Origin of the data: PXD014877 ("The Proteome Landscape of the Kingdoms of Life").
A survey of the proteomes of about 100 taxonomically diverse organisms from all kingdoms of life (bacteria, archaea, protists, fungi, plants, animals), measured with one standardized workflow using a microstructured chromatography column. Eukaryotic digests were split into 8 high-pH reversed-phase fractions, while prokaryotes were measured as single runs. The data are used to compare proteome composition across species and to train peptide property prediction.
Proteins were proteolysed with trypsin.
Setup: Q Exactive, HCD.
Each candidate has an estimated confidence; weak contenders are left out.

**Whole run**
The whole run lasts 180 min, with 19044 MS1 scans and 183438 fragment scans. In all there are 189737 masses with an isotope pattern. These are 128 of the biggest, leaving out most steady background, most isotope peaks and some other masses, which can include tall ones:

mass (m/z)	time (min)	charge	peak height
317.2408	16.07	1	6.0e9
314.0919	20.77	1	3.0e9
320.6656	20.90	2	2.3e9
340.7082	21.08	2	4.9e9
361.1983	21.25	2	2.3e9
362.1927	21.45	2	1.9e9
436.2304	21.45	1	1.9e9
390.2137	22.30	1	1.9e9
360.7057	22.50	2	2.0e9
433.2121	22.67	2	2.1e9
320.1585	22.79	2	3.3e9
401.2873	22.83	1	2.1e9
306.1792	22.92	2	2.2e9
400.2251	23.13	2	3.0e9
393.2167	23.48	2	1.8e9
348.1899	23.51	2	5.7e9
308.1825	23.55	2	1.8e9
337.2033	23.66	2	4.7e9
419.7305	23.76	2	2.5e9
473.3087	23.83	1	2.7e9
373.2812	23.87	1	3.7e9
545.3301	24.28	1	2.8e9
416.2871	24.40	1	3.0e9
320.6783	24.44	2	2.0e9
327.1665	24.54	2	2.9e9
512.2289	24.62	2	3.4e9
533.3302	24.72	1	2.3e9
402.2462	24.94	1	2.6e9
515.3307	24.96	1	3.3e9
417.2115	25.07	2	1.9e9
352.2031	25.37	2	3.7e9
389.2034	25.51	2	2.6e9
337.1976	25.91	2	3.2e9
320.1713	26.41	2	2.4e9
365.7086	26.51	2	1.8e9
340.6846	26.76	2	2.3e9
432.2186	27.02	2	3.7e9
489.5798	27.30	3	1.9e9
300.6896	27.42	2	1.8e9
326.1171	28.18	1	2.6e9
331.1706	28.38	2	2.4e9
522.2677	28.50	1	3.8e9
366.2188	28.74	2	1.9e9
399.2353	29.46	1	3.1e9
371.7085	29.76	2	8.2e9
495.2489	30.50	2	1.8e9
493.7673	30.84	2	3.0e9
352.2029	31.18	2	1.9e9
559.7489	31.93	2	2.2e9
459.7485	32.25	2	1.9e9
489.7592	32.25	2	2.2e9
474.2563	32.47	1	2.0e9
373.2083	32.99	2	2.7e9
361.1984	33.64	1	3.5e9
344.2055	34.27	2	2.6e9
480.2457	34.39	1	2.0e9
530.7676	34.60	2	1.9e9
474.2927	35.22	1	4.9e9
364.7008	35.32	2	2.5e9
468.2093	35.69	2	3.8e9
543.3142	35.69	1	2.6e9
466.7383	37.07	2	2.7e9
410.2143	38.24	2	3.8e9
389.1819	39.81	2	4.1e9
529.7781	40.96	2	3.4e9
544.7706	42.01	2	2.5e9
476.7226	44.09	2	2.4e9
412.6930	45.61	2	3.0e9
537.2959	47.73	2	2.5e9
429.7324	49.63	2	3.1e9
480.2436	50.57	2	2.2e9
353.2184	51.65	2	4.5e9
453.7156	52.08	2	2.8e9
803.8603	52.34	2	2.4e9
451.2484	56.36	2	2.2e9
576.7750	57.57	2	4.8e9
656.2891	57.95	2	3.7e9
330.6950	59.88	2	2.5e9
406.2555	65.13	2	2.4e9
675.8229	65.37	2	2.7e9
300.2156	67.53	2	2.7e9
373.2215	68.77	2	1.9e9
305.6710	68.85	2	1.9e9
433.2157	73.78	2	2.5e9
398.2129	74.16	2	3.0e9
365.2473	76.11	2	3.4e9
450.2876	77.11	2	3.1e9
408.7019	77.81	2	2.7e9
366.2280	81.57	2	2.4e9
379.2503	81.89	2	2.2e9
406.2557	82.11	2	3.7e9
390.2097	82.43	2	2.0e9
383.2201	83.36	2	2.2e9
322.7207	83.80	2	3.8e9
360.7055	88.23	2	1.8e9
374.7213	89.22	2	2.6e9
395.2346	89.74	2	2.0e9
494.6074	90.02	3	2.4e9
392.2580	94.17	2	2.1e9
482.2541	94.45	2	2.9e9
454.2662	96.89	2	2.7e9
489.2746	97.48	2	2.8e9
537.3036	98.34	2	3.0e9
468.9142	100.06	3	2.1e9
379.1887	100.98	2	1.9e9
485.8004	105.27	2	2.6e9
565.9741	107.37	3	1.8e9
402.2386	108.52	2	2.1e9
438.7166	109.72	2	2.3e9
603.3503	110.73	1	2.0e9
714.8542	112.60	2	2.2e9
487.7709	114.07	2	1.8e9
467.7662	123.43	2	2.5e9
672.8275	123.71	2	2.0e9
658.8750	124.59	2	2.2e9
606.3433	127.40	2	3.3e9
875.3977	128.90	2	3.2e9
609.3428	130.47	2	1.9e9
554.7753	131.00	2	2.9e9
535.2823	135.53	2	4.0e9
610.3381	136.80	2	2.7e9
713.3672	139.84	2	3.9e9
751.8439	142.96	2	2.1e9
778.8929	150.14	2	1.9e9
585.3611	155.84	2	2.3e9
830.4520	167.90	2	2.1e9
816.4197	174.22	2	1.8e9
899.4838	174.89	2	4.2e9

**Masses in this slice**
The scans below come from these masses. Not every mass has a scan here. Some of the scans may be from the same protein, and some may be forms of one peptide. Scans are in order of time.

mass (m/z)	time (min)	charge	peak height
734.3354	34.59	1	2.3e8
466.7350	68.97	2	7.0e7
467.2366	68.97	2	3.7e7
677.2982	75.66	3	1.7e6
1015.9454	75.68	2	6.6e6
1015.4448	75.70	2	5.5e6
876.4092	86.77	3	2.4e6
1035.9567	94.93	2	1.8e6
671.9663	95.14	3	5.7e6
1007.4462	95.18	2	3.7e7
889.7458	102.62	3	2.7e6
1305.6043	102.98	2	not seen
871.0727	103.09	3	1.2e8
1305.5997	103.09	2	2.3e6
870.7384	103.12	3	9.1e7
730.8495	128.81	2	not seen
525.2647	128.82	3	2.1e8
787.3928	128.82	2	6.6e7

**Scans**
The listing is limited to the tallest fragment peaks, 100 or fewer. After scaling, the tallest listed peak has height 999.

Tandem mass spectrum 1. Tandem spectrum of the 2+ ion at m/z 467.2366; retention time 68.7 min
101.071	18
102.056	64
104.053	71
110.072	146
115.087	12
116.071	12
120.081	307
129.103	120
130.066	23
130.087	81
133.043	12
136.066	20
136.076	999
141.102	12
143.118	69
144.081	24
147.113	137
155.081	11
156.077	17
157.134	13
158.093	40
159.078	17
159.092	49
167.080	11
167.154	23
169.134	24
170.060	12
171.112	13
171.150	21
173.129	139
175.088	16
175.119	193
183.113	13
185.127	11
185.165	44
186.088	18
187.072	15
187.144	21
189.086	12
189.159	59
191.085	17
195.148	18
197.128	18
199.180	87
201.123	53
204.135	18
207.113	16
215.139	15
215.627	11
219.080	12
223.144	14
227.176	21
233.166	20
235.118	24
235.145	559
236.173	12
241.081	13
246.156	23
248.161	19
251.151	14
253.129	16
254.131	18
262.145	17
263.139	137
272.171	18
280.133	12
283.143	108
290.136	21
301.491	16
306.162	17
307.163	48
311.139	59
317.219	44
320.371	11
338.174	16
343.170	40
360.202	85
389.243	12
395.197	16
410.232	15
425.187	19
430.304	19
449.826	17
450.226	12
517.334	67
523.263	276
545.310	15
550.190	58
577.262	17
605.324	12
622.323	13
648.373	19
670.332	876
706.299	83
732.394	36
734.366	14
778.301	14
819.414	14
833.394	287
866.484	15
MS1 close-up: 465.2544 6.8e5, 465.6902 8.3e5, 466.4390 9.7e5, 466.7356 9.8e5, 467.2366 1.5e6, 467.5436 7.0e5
Proposed peptides:
1) VYFYNAR with an M+1 precursor: 0.99
Protein: Transcription elongation regulator 1 (TCERG1, A0A8V0YLI3)
Fragment annotation: 120.081 imm F, 136.076 imm Y, 158.093 y1-NH3, 175.119 y1, 186.088 internal NA, 235.145 a2, 246.156 y2, 263.139 b2, 283.143 internal YF-CO, 311.139 internal YF, 343.170 y3-NH3, 360.202 y3, 523.263 y4, 670.332 y5, 833.394 y6

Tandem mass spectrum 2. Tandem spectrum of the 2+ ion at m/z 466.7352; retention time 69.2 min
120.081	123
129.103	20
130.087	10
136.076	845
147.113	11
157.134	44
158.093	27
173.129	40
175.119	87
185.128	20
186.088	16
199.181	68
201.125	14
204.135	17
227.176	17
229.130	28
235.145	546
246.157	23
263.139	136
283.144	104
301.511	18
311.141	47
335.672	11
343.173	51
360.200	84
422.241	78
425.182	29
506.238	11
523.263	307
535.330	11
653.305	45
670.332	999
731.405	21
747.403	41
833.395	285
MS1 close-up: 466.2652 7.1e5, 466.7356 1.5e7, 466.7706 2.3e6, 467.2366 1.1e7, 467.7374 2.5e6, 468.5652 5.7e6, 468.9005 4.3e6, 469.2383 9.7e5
Proposed peptides:
1) VYFYNAR: 0.99
Protein: Transcription elongation regulator 1 (TCERG1, A0A8V0YLI3)
Fragment annotation: 120.081 imm F, 136.076 imm Y, 158.093 y1-NH3, 175.119 y1, 186.088 internal NA, 229.130 y2-NH3, 235.145 a2, 246.157 y2, 263.139 b2, 283.144 internal YF-CO, 311.141 internal YF, 335.672 y5++, 343.173 y3-NH3, 360.200 y3, 425.182 internal FYN, 506.238 y4-NH3, 523.263 y4, 653.305 y5-NH3, 670.332 y5, 833.395 y6

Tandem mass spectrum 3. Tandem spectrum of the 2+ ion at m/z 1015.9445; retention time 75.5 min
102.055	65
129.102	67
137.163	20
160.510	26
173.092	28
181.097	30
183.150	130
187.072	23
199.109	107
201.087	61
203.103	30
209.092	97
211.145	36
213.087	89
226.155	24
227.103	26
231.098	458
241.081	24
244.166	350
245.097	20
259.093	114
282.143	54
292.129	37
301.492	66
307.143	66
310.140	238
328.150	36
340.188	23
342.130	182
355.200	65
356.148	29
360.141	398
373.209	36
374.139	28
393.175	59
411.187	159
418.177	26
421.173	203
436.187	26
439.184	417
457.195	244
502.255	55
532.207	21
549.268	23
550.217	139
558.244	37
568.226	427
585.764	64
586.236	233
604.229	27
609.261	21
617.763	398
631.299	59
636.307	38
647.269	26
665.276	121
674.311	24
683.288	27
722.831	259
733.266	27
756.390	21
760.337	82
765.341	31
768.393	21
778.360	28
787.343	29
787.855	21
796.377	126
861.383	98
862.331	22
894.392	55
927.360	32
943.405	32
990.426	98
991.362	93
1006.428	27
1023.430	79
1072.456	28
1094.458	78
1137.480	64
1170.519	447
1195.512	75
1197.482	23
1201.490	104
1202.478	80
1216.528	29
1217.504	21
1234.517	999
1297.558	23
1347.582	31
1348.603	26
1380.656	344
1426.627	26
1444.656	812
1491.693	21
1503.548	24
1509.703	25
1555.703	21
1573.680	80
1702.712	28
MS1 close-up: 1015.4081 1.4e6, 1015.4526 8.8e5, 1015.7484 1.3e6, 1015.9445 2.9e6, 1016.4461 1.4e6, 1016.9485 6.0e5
Proposed peptides:
1) EPTEEPLPM[+15.9949]ETEEEEPK with an M+1 precursor: 0.99
Protein: Transcription elongation regulator 1 (TCERG1, A0A8V0YLI3)
Fragment annotation: 102.055 a1, 129.102 y1-H2O, 183.150 internal PL-CO, 199.109 a2, 203.103 internal TE-CO, 209.092 b2-H2O, 211.145 internal PL, 213.087 internal TE-H2O, 226.155 y2-H2O, 227.103 b2, 231.098 internal TE, 241.081 internal EE-H2O, 244.166 y2, 245.097 internal PM[+15.9949], 259.093 internal EE, 310.140 b3-H2O, 328.150 b3, 340.188 internal EPL, 342.130 internal TEE-H2O, 355.200 y3-H2O, 356.148 internal EEP, 360.141 internal TEE, 373.209 y3, 374.139 internal PM[+15.9949]E, 439.184 b4-H2O, 457.195 b4, 502.255 y4, 558.244 a5, 568.226 b5-H2O, 585.764 y10-CH4SO++, 586.236 b5, 604.229 internal PM[+15.9949]ETE, 617.763 y10++, 631.299 y5, 665.276 b6-H2O, 674.311 y11++, 683.288 b6, 722.831 y12++, 760.337 y6, 778.360 b7-H2O, 787.343 y13++, 796.377 b7, 861.383 y7, 990.426 y8, 1006.428 precursor-H2O++, 1137.480 y9, 1170.519 y10-CH4SO, 1217.504 y10-NH3, 1234.517 y10, 1347.582 y11, 1380.656 y12-CH4SO, 1426.627 y12-H2O, 1444.656 y12, 1509.703 y13-CH4SO, 1555.703 y13-H2O, 1573.680 y13

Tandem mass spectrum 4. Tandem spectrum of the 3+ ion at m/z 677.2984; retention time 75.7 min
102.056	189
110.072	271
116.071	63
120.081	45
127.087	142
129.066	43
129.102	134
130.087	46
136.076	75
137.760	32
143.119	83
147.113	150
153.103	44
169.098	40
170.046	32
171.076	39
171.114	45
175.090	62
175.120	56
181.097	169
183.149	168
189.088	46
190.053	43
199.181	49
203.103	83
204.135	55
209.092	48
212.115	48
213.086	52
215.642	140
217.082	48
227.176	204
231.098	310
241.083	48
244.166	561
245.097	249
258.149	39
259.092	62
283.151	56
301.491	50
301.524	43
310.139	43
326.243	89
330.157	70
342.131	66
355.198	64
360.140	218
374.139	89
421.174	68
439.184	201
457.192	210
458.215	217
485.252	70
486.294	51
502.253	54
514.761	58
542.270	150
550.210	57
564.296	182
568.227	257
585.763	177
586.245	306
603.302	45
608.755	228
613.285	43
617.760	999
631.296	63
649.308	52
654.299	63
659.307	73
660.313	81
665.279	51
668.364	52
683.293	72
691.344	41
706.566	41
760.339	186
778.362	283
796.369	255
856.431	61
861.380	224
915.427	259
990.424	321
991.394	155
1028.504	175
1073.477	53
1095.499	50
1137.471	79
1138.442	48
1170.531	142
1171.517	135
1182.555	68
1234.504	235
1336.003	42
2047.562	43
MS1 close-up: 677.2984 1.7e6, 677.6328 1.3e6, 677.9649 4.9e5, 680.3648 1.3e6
Proposed peptides:
1) EPTEEPLPM[+15.9949]ETEEEEPK: 0.99
Protein: Transcription elongation regulator 1 (TCERG1, A0A8V0YLI3)
Fragment annotation: 102.056 a1, 129.102 y1-H2O, 130.087 y1-NH3, 147.113 y1, 203.103 internal TE-CO, 209.092 b2-H2O, 213.086 internal TE-H2O, 231.098 internal TE, 241.083 internal EE-H2O, 244.166 y2, 245.097 internal PM[+15.9949], 259.092 internal EE, 310.139 b3-H2O, 342.131 internal TEE-H2O, 355.198 y3-H2O, 360.140 internal TEE, 374.139 internal PM[+15.9949]E, 439.184 b4-H2O, 457.192 b4, 502.253 y4, 568.227 b5-H2O, 585.763 y10-CH4SO++, 586.245 b5, 608.755 y10-H2O++, 613.285 y5-H2O, 617.760 y10++, 631.296 y5, 665.279 b6-H2O, 683.293 b6, 760.339 y6, 778.362 b7-H2O, 796.369 b7, 861.380 y7, 990.424 y8, 1137.471 y9, 1234.504 y10

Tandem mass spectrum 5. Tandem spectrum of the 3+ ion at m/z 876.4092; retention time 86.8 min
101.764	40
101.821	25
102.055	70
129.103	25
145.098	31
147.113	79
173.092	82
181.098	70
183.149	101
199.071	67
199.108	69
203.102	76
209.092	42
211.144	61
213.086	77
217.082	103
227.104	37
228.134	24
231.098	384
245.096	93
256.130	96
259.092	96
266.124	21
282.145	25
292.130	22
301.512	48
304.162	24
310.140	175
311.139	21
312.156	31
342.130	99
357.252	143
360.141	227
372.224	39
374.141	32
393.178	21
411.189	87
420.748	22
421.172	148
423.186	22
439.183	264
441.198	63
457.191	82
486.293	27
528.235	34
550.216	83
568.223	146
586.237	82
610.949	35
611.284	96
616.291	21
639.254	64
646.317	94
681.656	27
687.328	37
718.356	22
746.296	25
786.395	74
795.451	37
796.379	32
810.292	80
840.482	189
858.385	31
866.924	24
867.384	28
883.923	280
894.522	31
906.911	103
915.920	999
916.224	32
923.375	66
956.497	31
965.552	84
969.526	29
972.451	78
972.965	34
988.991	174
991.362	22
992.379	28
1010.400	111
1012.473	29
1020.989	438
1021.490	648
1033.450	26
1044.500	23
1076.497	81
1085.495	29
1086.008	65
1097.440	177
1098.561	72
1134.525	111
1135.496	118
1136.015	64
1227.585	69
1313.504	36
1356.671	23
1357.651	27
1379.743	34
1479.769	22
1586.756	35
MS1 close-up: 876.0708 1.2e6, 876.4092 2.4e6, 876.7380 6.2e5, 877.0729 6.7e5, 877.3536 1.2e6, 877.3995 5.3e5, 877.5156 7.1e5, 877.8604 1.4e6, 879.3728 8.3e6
Proposed peptides:
1) EPTEEPLPM[+15.9949]ETEEEEPKEEPIK with an M+1 precursor: 0.99
Protein: Transcription elongation regulator 1 (TCERG1, A0A8V0YLI3)
Fragment annotation: 102.055 a1, 129.103 y1-H2O, 147.113 y1, 183.149 internal PL-CO, 199.108 a2, 203.102 internal TE-CO, 209.092 b2-H2O, 211.144 internal PL, 213.086 internal TE-H2O, 227.104 b2, 231.098 internal TE, 245.096 internal PM[+15.9949], 259.092 internal EE, 310.140 b3-H2O, 342.130 internal TEE-H2O, 357.252 y3, 360.141 internal TEE, 372.224 y6++, 374.141 internal PM[+15.9949]E, 420.748 y7++, 439.183 b4-H2O, 457.191 b4, 486.293 y4, 568.223 b5-H2O, 586.237 b5, 796.379 b7, 840.482 y7, 858.385 y14-H2O++, 867.384 y14++, 883.923 y15-CH4SO++, 906.911 y15-H2O++, 915.920 y15++, 969.526 y8, 972.451 y16++, 988.991 y17-CH4SO++, 1012.473 y17-NH3++, 1020.989 y17++, 1021.490 y17++ isotope, 1076.497 y18-H2O++, 1085.495 y18++, 1098.561 y9, 1135.496 b19++, 1356.671 y11, 1586.756 y13

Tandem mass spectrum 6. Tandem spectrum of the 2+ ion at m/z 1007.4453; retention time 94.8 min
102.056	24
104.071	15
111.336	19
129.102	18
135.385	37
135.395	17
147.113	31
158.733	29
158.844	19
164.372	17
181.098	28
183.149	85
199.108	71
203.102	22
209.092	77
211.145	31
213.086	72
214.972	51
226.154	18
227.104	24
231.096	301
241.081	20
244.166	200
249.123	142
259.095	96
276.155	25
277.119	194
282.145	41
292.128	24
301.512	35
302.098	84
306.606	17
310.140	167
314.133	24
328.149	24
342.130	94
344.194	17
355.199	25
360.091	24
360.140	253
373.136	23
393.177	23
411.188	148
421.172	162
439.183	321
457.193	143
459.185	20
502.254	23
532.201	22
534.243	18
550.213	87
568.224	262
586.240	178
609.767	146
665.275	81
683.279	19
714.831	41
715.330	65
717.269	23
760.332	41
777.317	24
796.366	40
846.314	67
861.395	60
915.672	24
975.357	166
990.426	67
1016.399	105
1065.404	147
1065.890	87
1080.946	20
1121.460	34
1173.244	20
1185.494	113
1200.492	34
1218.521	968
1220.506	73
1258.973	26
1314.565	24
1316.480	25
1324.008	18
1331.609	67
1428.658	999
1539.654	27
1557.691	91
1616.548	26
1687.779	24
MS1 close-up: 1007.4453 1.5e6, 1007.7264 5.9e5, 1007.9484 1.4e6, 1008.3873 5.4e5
Relative to scan 4, the neutral mass is about 16.00 Da lighter. Shared peaks include that scan's b6, b7, y1, y2, y4, y6, y7 and y8. Shifted by that mass, divided by the ion's charge: scan 4's y9 to 1121.460, y10 to 1218.521, y10++ to 609.767.
Proposed peptides:
1) EPTEEPLPMETEEEEPK: 0.99
Protein: Transcription elongation regulator 1 (TCERG1, A0A8V0YLI3)
Fragment annotation: 102.056 a1, 129.102 y1-H2O, 147.113 y1, 183.149 internal PL-CO, 199.108 a2, 203.102 internal TE-CO, 209.092 b2-H2O, 211.145 internal PL, 213.086 internal TE-H2O, 226.154 y2-H2O, 227.104 b2, 231.096 internal TE, 241.081 internal EE-H2O, 244.166 y2, 259.095 internal EE, 310.140 b3-H2O, 328.149 b3, 342.130 internal TEE-H2O, 355.199 y3-H2O, 360.140 internal TEE, 439.183 b4-H2O, 457.193 b4, 502.254 y4, 568.224 b5-H2O, 586.240 b5, 609.767 y10++, 665.275 b6-H2O, 683.279 b6, 714.831 y12++, 715.330 y12++ isotope, 760.332 y6, 796.366 b7, 861.395 y7, 990.426 y8, 1121.460 y9, 1200.492 y10-H2O, 1218.521 y10, 1314.565 y11-NH3, 1331.609 y11, 1428.658 y12, 1557.691 y13

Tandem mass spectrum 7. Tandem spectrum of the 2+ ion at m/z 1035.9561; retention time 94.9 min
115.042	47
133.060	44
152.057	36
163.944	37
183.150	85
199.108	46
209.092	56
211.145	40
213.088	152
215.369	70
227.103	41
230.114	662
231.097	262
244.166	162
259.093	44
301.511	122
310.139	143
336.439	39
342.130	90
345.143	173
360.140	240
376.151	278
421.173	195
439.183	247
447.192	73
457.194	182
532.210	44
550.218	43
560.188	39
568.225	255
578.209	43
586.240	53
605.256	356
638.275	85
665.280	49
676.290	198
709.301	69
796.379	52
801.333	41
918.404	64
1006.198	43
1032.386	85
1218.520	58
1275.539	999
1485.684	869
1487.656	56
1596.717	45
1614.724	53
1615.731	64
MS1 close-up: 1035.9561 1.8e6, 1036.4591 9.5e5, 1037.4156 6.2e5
Proposed peptides:
1) EPTEEPLPMETEEEE[+57.0215]PK: 0.10
2) EPTEEPLPMETE[+57.0215]EEEPK: 0.10
3) EPTEEPLPMETEE[+57.0215]EEPK: 0.10
4) EPTEEPLPMETEEE[+57.0215]EPK: 0.10
Positional isomers that this scan does not fully resolve.
Protein: Transcription elongation regulator 1 (TCERG1, A0A8V0YLI3), if the peptide is right
Fragment annotation, assuming the first: 183.150 internal PL-CO, 199.108 a2, 209.092 b2-H2O, 211.145 internal PL, 213.088 internal TE-H2O, 227.103 b2, 231.097 internal TE, 244.166 y2, 259.093 internal EE, 310.139 b3-H2O, 342.130 internal TEE-H2O, 360.140 internal TEE, 439.183 b4-H2O, 457.194 b4, 568.225 b5-H2O, 586.240 b5, 638.275 y10++, 665.280 b6-H2O, 796.379 b7, 918.404 y7, 1275.539 y10, 1485.684 y12, 1596.717 y13-H2O, 1614.724 y13, 1615.731 y13 isotope

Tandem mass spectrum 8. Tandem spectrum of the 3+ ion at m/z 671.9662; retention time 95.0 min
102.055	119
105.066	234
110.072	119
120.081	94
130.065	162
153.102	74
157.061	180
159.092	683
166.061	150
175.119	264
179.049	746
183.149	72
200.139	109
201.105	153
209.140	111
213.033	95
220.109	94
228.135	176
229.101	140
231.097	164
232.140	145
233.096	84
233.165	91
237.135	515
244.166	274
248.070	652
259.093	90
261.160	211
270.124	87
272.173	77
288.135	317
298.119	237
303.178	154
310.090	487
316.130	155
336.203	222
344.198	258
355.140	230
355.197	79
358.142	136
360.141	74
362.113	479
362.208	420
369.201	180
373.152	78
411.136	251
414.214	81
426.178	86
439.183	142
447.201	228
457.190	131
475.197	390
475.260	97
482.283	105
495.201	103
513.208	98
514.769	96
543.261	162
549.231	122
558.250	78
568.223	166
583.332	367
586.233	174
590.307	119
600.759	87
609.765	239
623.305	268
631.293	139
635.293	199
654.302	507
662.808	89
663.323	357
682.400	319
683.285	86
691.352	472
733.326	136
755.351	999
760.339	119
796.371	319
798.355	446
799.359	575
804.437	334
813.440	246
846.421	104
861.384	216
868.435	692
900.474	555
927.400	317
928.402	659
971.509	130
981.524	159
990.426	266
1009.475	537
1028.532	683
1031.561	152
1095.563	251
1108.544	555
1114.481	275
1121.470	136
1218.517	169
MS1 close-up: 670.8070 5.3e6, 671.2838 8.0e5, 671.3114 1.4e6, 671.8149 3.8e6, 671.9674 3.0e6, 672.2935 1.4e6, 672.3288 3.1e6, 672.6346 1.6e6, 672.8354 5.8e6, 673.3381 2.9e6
Same neutral mass as scan 6, in a different charge state and at about the same time. Shared peaks include scan 6's b7, y2, y6, y7, y8, y9, y10 and y10++.
Proposed peptides:
1) EPTEEPLPMETEEEEPK: 0.90
Protein: Transcription elongation regulator 1 (TCERG1, A0A8V0YLI3)
Fragment annotation: 102.055 a1, 244.166 y2, 355.197 y3-H2O, 439.183 b4-H2O, 457.190 b4, 568.223 b5-H2O, 586.233 b5, 600.759 y10-H2O++, 609.765 y10++, 631.293 y5, 683.285 b6, 760.339 y6, 796.371 b7, 861.384 y7, 990.426 y8, 1121.470 y9, 1218.517 y10
Probably mixed in: EWGASMVTLHGR [z=2] - 175.119 y1, 232.140 y2, 316.130 b2, 369.201 y3, 373.152 b3, 482.283 y4, 583.332 y5, 682.400 y6, 813.440 y7, 900.474 y8, 971.509 y9, 1028.532 y10

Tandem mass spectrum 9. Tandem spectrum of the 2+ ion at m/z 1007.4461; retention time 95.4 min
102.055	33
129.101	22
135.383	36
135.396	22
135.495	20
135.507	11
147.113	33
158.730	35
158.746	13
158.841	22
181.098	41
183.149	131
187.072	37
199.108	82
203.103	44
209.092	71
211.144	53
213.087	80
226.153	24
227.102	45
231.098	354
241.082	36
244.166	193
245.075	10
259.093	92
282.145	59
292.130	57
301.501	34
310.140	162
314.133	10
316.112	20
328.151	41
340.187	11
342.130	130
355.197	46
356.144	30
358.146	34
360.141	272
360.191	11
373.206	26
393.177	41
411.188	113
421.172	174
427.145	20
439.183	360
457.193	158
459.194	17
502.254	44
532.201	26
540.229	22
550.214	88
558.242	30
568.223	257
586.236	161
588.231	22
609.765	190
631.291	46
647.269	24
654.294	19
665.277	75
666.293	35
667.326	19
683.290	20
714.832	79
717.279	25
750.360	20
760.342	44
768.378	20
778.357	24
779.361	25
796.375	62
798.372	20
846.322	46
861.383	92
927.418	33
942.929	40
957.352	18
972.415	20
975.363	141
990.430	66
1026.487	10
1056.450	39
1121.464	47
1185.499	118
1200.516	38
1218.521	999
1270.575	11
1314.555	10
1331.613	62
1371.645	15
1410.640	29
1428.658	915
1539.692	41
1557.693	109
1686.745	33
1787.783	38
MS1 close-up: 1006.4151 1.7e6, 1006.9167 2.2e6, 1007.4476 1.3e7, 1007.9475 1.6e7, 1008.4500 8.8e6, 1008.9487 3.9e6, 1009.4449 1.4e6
Same neutral mass as scan 8, at another charge and at about the same time. Recurring here: that scan's y2, y5, y6, y7, y8, y9, y10 and y10++.
Proposed peptides:
1) EPTEEPLPMETEEEEPK: 0.99
Protein: Transcription elongation regulator 1 (TCERG1, A0A8V0YLI3)
Fragment annotation: 102.055 a1, 129.101 y1-H2O, 147.113 y1, 183.149 internal PL-CO, 199.108 a2, 203.103 internal TE-CO, 209.092 b2-H2O, 211.144 internal PL, 213.087 internal TE-H2O, 226.153 y2-H2O, 227.102 b2, 231.098 internal TE, 241.082 internal EE-H2O, 244.166 y2, 259.093 internal EE, 310.140 b3-H2O, 328.151 b3, 340.187 internal EPL, 342.130 internal TEE-H2O, 355.197 y3-H2O, 356.144 internal EEP, 358.146 internal PME, 360.141 internal TEE, 373.206 y3, 439.183 b4-H2O, 457.193 b4, 459.194 internal PMET, 502.254 y4, 558.242 a5, 568.223 b5-H2O, 586.236 b5, 588.231 internal PMETE, 609.765 y10++, 631.291 y5, 665.277 b6-H2O, 667.326 internal PTEEPL, 683.290 b6, 714.832 y12++, 717.279 internal PMETEE, 760.342 y6, 768.378 a7, 778.357 b7-H2O, 779.361 y13++, 796.375 b7, 861.383 y7, 942.929 y16++, 972.415 y8-H2O, 990.430 y8, 1121.464 y9, 1200.516 y10-H2O, 1218.521 y10, 1331.613 y11, 1410.640 y12-H2O, 1428.658 y12, 1539.692 y13-H2O, 1557.693 y13, 1686.745 y14, 1787.783 y15

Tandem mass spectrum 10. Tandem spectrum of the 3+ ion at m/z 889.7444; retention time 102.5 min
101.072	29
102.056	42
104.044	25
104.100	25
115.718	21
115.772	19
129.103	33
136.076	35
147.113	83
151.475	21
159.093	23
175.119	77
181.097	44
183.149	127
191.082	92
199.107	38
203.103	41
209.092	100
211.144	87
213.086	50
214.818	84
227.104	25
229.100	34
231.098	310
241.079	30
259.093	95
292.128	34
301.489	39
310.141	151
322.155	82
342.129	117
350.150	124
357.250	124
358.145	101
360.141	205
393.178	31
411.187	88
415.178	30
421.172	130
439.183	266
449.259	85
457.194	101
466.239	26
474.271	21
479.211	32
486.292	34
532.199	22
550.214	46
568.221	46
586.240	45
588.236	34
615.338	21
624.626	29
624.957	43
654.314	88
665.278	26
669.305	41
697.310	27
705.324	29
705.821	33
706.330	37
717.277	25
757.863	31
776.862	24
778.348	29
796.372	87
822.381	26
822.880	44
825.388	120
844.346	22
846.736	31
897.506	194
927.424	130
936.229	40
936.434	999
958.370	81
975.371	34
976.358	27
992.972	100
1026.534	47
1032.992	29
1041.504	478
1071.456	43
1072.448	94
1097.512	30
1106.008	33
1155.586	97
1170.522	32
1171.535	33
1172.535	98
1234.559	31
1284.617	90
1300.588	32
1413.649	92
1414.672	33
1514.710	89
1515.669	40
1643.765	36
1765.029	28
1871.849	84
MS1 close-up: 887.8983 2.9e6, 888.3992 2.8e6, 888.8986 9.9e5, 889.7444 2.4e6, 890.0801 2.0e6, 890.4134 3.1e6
Relative to scan 9, the neutral mass is about 653.33 Da heavier. The peaks in common include scan 9's b2, b4, b5, b7 and y1. Shifted by that mass: scan 9's y2 to 897.506 (y7 here), y3 to 1026.534 (y8 here), y4 to 1155.586 (y9 here), y5 to 1284.617 (y10 here), y6 to 1413.649 (y11 here).
Proposed peptides:
1) EPTEEPLPMETEEEEPK[+57.0215]EEPIK: 0.70
Protein: Transcription elongation regulator 1 (TCERG1, A0A8V0YLI3), if the peptide is right
Fragment annotation: 102.056 a1, 129.103 y1-H2O, 147.113 y1, 183.149 internal PL-CO, 199.107 a2, 203.103 internal TE-CO, 209.092 b2-H2O, 211.144 internal PL, 213.086 internal TE-H2O, 227.104 b2, 229.100 internal PM, 231.098 internal TE, 259.093 internal EE, 310.141 b3-H2O, 342.129 internal TEE-H2O, 357.250 y3, 358.145 internal PME, 360.141 internal TEE, 439.183 b4-H2O, 449.259 y7++, 457.194 b4, 486.292 y4, 568.221 b5-H2O, 586.240 b5, 588.236 internal PMETE, 615.338 y5, 665.278 b6-H2O, 717.277 internal PMETEE, 757.863 y12++, 778.348 b7-H2O, 796.372 b7, 822.381 y13++, 822.880 y13++ isotope, 846.736 y21+++, 897.506 y7, 927.424 y15-H2O++, 936.434 y15++, 992.972 y16++, 1026.534 y8, 1032.992 y17-NH3++, 1041.504 y17++, 1097.512 y18-NH3++, 1106.008 y18++, 1155.586 y9, 1170.522 y19++, 1284.617 y10, 1413.649 y11, 1514.710 y12, 1643.765 y13, 1871.849 y15

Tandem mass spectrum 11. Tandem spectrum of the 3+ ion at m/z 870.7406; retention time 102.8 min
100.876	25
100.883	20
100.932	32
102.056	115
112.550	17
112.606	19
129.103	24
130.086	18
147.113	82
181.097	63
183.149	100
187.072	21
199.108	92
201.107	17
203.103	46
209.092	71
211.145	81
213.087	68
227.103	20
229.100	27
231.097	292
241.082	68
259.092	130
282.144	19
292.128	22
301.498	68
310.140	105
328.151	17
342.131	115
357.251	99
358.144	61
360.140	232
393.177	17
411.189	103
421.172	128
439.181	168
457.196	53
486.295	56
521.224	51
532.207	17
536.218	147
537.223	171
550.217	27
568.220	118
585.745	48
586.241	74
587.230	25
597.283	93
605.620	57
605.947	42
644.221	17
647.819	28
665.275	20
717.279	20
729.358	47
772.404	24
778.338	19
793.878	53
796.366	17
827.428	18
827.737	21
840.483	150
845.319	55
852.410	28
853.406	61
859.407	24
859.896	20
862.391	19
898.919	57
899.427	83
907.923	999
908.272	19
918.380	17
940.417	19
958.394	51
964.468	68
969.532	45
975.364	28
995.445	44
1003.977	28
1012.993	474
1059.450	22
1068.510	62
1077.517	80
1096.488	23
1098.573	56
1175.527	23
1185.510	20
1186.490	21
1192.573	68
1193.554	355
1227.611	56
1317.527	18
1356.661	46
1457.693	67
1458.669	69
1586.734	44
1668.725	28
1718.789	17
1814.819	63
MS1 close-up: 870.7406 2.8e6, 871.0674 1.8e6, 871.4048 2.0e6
Against scan 9, the neutral mass is about 596.32 Da heavier. The peaks in common include that scan's b2, b3, b4, b5, b7 and y1. Moved by the same mass: scan 9's y2 to 840.483 (y7 here), y3 to 969.532 (y8 here), y4 to 1098.573 (y9 here), y5 to 1227.611 (y10 here), y6 to 1356.661 (y11 here).
Proposed peptides:
1) EPTEEPLPMETEEEEPKEEPIK: 0.99
Protein: Transcription elongation regulator 1 (TCERG1, A0A8V0YLI3)
Fragment annotation: 102.056 a1, 129.103 y1-H2O, 130.086 y1-NH3, 147.113 y1, 183.149 internal PL-CO, 199.108 a2, 201.107 internal PM-CO, 203.103 internal TE-CO, 209.092 b2-H2O, 211.145 internal PL, 213.087 internal TE-H2O, 227.103 b2, 229.100 internal PM, 231.097 internal TE, 241.082 internal EE-H2O, 259.092 internal EE, 310.140 b3-H2O, 328.151 b3, 342.131 internal TEE-H2O, 357.251 y3, 358.144 internal PME, 360.140 internal TEE, 439.181 b4-H2O, 457.196 b4, 486.295 y4, 568.220 b5-H2O, 586.241 b5, 665.275 b6-H2O, 717.279 internal PMETEE, 729.358 y12++, 793.878 y13++, 796.366 b7, 840.483 y7, 859.407 y14++, 898.919 y15-H2O++, 899.427 y15-H2O++ isotope, 907.923 y15++, 964.468 y16++, 969.532 y8, 1003.977 y17-H2O++, 1012.993 y17++, 1068.510 y18-H2O++, 1077.517 y18++, 1098.573 y9, 1192.573 y20++, 1227.611 y10, 1356.661 y11, 1457.693 y12, 1586.734 y13, 1814.819 y15

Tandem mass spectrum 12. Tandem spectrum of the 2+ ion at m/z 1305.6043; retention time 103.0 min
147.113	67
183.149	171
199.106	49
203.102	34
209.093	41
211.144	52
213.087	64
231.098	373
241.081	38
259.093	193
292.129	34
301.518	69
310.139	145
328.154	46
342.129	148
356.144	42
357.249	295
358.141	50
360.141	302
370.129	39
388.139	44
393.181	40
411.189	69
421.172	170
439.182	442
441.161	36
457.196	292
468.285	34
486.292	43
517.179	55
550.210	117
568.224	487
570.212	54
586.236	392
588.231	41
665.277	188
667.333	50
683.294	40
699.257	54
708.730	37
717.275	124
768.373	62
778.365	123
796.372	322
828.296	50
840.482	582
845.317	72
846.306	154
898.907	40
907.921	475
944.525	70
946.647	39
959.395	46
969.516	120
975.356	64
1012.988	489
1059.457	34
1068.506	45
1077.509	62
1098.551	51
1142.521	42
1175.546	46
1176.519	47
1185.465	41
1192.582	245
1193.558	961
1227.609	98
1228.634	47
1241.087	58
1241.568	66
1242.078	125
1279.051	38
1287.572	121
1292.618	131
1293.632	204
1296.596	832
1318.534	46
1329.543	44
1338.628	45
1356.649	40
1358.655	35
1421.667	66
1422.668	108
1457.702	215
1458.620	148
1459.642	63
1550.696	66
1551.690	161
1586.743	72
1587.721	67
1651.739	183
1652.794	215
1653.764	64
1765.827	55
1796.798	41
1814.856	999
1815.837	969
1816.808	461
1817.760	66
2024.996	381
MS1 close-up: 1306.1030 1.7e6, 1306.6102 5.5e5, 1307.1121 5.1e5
Same neutral mass as scan 11, at another charge and at about the same time. The peaks in common include scan 11's y10, y11, y12, y13, y15, y15++, y17++ and y18++.
Proposed peptides:
1) EPTEEPLPMETEEEEPKEEPIK: 0.99
Protein: Transcription elongation regulator 1 (TCERG1, A0A8V0YLI3)
Fragment annotation: 147.113 y1, 183.149 internal PL-CO, 199.106 a2, 203.102 internal TE-CO, 209.093 b2-H2O, 211.144 internal PL, 213.087 internal TE-H2O, 231.098 internal TE, 241.081 internal EE-H2O, 259.093 internal EE, 310.139 b3-H2O, 328.154 b3, 342.129 internal TEE-H2O, 356.144 internal EEP, 357.249 y3, 358.141 internal PME, 360.141 internal TEE, 439.182 b4-H2O, 457.196 b4, 468.285 y4-H2O, 486.292 y4, 517.179 internal EEEE, 568.224 b5-H2O, 586.236 b5, 588.231 internal PMETE, 665.277 b6-H2O, 667.333 internal PTEEPL, 683.294 b6, 717.275 internal PMETEE, 768.373 a7, 778.365 b7-H2O, 796.372 b7, 840.482 y7, 898.907 y15-H2O++, 907.921 y15++, 969.516 y8, 1012.988 y17++, 1068.506 y18-H2O++, 1077.509 y18++, 1227.609 y10, 1241.087 y21++, 1296.596 precursor-H2O++, 1338.628 y11-H2O, 1356.649 y11, 1457.702 y12, 1586.743 y13, 1814.856 y15, 2024.996 y17

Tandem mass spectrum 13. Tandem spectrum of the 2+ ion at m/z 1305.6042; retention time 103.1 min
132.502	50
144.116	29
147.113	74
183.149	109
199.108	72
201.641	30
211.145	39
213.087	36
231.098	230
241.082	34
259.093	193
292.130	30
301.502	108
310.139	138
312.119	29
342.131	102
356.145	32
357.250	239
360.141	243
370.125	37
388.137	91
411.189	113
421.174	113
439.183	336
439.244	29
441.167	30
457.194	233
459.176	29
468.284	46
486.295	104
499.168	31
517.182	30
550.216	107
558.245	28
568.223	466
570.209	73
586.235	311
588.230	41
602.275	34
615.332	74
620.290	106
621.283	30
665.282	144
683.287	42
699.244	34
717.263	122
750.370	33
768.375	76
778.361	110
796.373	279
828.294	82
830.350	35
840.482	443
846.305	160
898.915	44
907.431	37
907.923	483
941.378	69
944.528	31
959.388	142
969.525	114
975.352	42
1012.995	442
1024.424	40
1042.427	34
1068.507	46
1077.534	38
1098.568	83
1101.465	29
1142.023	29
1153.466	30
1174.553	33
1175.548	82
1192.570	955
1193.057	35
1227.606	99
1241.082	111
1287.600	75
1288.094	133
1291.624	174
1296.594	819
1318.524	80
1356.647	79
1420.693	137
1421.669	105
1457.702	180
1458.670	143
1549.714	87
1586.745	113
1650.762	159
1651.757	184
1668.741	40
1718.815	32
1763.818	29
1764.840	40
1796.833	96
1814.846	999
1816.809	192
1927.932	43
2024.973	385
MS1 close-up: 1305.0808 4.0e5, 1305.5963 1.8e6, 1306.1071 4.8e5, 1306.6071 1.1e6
Same precursor as scan 12 and at about the same time. Shared peaks include that scan's y11, y12, y13, y15, y15++, y17, y17++ and y21++.
Proposed peptides:
1) EPTEEPLPMETEEEEPKEEPIK: 0.99
Protein: Transcription elongation regulator 1 (TCERG1, A0A8V0YLI3)
Fragment annotation: 147.113 y1, 183.149 internal PL-CO, 199.108 a2, 211.145 internal PL, 213.087 internal TE-H2O, 231.098 internal TE, 241.082 internal EE-H2O, 259.093 internal EE, 310.139 b3-H2O, 342.131 internal TEE-H2O, 356.145 internal EEP, 357.250 y3, 360.141 internal TEE, 370.125 internal EEE-H2O, 388.137 internal EEE, 439.183 b4-H2O, 457.194 b4, 468.284 y4-H2O, 486.295 y4, 517.182 internal EEEE, 558.245 a5, 568.223 b5-H2O, 586.235 b5, 588.230 internal PMETE, 615.332 y5, 665.282 b6-H2O, 683.287 b6, 768.375 a7, 778.361 b7-H2O, 796.373 b7, 840.482 y7, 898.915 y15-H2O++, 907.923 y15++, 969.525 y8, 1012.995 y17++, 1068.507 y18-H2O++, 1098.568 y9, 1142.023 y19++, 1192.570 y20++, 1227.606 y10, 1241.082 y21++, 1296.594 precursor-H2O++, 1356.647 y11, 1457.702 y12, 1586.745 y13, 1796.833 y15-H2O, 1814.846 y15, 1927.932 y16, 2024.973 y17

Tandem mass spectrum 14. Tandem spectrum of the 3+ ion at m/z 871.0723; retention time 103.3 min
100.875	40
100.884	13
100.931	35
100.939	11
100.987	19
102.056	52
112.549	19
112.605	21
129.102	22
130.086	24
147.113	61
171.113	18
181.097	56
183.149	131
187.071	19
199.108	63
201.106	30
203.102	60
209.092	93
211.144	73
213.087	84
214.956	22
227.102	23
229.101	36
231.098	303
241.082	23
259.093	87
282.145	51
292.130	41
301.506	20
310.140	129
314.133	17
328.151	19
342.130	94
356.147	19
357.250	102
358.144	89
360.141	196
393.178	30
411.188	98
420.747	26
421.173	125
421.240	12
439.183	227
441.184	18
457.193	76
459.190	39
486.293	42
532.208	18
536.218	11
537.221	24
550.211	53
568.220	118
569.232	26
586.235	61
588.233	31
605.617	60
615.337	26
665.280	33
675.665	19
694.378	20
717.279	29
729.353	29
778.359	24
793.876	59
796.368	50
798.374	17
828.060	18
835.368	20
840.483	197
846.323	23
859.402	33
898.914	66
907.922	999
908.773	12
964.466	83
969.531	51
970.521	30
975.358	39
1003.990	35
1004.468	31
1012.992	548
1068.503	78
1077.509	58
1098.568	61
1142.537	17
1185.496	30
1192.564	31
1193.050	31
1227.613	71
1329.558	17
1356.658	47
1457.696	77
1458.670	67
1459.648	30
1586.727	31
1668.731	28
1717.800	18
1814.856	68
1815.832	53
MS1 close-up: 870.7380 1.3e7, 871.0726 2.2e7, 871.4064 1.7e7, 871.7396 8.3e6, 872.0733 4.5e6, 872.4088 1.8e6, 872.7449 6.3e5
Proposed peptides:
1) EPTEEPLPMETEEEEPKEEPIK with an M+1 precursor: 0.99
Protein: Transcription elongation regulator 1 (TCERG1, A0A8V0YLI3)
Fragment annotation: 102.056 a1, 129.102 y1-H2O, 130.086 y1-NH3, 147.113 y1, 183.149 internal PL-CO, 199.108 a2, 201.106 internal PM-CO, 203.102 internal TE-CO, 209.092 b2-H2O, 211.144 internal PL, 213.087 internal TE-H2O, 227.102 b2, 229.101 internal PM, 231.098 internal TE, 241.082 internal EE-H2O, 259.093 internal EE, 310.140 b3-H2O, 328.151 b3, 342.130 internal TEE-H2O, 356.147 internal EEP, 357.250 y3, 358.144 internal PME, 360.141 internal TEE, 420.747 y7++, 439.183 b4-H2O, 457.193 b4, 459.190 internal PMET, 486.293 y4, 568.220 b5-H2O, 586.235 b5, 588.233 internal PMETE, 615.337 y5, 665.280 b6-H2O, 694.378 internal PKEEPI, 717.279 internal PMETEE, 729.353 y12++, 778.359 b7-H2O, 793.876 y13++, 796.368 b7, 840.483 y7, 859.402 y14++, 898.914 y15-H2O++, 907.922 y15++, 964.466 y16++, 969.531 y8, 1003.990 y17-H2O++, 1004.468 y17-NH3++, 1012.992 y17++, 1068.503 y18-H2O++, 1077.509 y18++, 1098.568 y9, 1192.564 y20++, 1227.613 y10, 1356.658 y11, 1457.696 y12, 1586.727 y13, 1717.800 y14, 1814.856 y15

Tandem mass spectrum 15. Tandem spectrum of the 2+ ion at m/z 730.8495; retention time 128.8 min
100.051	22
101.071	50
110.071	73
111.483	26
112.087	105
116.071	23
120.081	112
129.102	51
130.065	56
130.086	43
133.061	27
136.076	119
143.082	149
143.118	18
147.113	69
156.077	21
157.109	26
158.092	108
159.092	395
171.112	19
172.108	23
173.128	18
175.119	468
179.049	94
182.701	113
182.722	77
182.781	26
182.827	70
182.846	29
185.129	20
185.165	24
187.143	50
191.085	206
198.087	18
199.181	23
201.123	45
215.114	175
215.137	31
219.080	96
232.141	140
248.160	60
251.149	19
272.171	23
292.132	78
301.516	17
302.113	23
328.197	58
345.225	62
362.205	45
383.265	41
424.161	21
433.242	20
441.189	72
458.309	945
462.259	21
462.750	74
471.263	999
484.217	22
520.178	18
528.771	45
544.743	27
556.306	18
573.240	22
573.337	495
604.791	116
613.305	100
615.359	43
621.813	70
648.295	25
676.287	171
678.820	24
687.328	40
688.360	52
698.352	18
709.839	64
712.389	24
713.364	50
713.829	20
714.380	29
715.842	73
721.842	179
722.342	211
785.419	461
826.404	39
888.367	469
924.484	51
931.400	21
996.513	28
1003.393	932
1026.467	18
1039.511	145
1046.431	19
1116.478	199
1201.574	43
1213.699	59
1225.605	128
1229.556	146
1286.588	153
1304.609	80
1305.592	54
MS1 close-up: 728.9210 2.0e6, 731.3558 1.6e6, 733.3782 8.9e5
Proposed peptides:
1) SMWDRPDDLIGR: 0.99
Protein: Transcription elongation regulator 1 (TCERG1, A0A8V0YLI3)
Fragment annotation: 112.087 imm R-NH3, 143.118 internal IG-CO, 157.109 y1-H2O, 158.092 y1-NH3, 159.092 imm W, 171.112 internal IG, 175.119 y1, 191.085 a2, 215.114 y2-NH3, 219.080 b2, 232.141 y2, 302.113 internal WD, 328.197 y3-NH3, 345.225 y3, 458.309 y4, 462.259 y8-H2O++, 462.750 y8-NH3++, 471.263 y8++, 484.217 internal DRPD, 528.771 y9++, 556.306 y5-NH3, 573.337 y5, 613.305 y10-NH3++, 621.813 y10++, 648.295 a5, 676.287 b5, 678.820 y11-NH3++, 687.328 y11++, 688.360 y6, 721.842 precursor-H2O++, 722.342 precursor-NH3++, 785.419 y7, 888.367 b7, 924.484 y8-NH3, 1003.393 b8, 1039.511 y9-NH3, 1116.478 b9, 1201.574 a10, 1225.605 y10-NH3, 1229.556 b10, 1286.588 b11

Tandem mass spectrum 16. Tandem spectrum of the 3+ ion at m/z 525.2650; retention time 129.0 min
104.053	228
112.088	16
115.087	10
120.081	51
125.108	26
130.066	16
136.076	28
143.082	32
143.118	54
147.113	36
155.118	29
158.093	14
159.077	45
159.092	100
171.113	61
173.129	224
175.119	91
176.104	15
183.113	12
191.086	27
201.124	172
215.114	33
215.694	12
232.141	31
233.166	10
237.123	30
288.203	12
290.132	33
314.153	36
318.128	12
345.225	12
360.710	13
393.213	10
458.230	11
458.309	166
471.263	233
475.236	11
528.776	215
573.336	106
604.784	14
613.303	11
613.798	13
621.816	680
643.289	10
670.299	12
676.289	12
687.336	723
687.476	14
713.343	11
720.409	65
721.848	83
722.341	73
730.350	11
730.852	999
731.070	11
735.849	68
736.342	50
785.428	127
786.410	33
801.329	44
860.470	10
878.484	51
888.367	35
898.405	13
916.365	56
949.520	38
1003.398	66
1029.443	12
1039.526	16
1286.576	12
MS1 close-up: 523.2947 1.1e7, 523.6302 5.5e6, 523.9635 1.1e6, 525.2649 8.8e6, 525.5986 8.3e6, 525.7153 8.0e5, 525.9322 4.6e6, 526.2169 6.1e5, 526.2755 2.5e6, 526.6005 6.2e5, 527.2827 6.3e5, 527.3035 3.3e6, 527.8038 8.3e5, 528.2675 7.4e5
Against scan 15, this peptide measures about 113.09 Da heavier. The peaks in common include that scan's y2, y3, y4, y5, y8++, y9++, y10++ and y11++.
Proposed peptides:
1) LSMWDRPDDLIGR: 0.99
Protein: Transcription elongation regulator 1 (TCERG1, A0A8V0YLI3)
Fragment annotation: 104.053 imm M, 112.088 imm R-NH3, 143.118 internal IG-CO, 158.093 y1-NH3, 159.092 imm W, 171.113 internal IG, 173.129 a2, 175.119 y1, 183.113 b2-H2O, 201.124 b2, 215.114 y2-NH3, 232.141 y2, 290.132 internal MW-CO, 314.153 b3-H2O, 318.128 internal MW, 345.225 y3, 393.213 y7++, 458.309 y4, 471.263 y8++, 528.776 y9++, 573.336 y5, 613.303 y10-NH3++, 621.816 y10++, 687.336 y11++, 721.848 y12-H2O++, 722.341 y12-NH3++, 730.852 y12++, 1039.526 y9-NH3

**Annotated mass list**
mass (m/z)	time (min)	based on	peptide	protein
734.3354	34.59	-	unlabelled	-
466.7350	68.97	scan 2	VYFYNAR	TCERG1
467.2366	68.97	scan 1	VYFYNAR with an M+1 precursor	TCERG1
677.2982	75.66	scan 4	EPTEEPLPM[+15.9949]ETEEEEPK	TCERG1
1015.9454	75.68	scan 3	EPTEEPLPM[+15.9949]ETEEEEPK with an M+1 precursor	TCERG1
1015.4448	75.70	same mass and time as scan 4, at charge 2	EPTEEPLPM[+15.9949]ETEEEEPK	TCERG1
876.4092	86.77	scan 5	EPTEEPLPM[+15.9949]ETEEEEPKEEPIK with an M+1 precursor	TCERG1
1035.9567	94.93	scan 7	EPTEEPLPMETEEEE[+57.0215]PK (only a guess)	TCERG1, if the peptide is right
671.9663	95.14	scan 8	EPTEEPLPMETEEEEPK	TCERG1
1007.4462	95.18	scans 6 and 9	EPTEEPLPMETEEEEPK	TCERG1
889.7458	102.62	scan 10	EPTEEPLPMETEEEEPK[+57.0215]EEPIK (uncertain)	TCERG1, if the peptide is right
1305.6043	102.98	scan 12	EPTEEPLPMETEEEEPKEEPIK	TCERG1
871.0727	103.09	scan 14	EPTEEPLPMETEEEEPKEEPIK with an M+1 precursor	TCERG1
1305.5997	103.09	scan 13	EPTEEPLPMETEEEEPKEEPIK	TCERG1
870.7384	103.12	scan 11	EPTEEPLPMETEEEEPKEEPIK	TCERG1
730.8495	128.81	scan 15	SMWDRPDDLIGR	TCERG1
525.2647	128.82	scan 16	LSMWDRPDDLIGR	TCERG1
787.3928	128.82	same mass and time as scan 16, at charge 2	LSMWDRPDDLIGR	TCERG1

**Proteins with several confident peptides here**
- Scans 1, 2, 3, 4, 5, 6, 8, 9, 11, 12, 13, 14, 15 and 16: 5 peptides of Transcription elongation regulator 1 (TCERG1, A0A8V0YLI3). These scans cover residues 156-162, 394-415 and 469-481 of its 995 residues. Scans 7 and 10 may belong here too.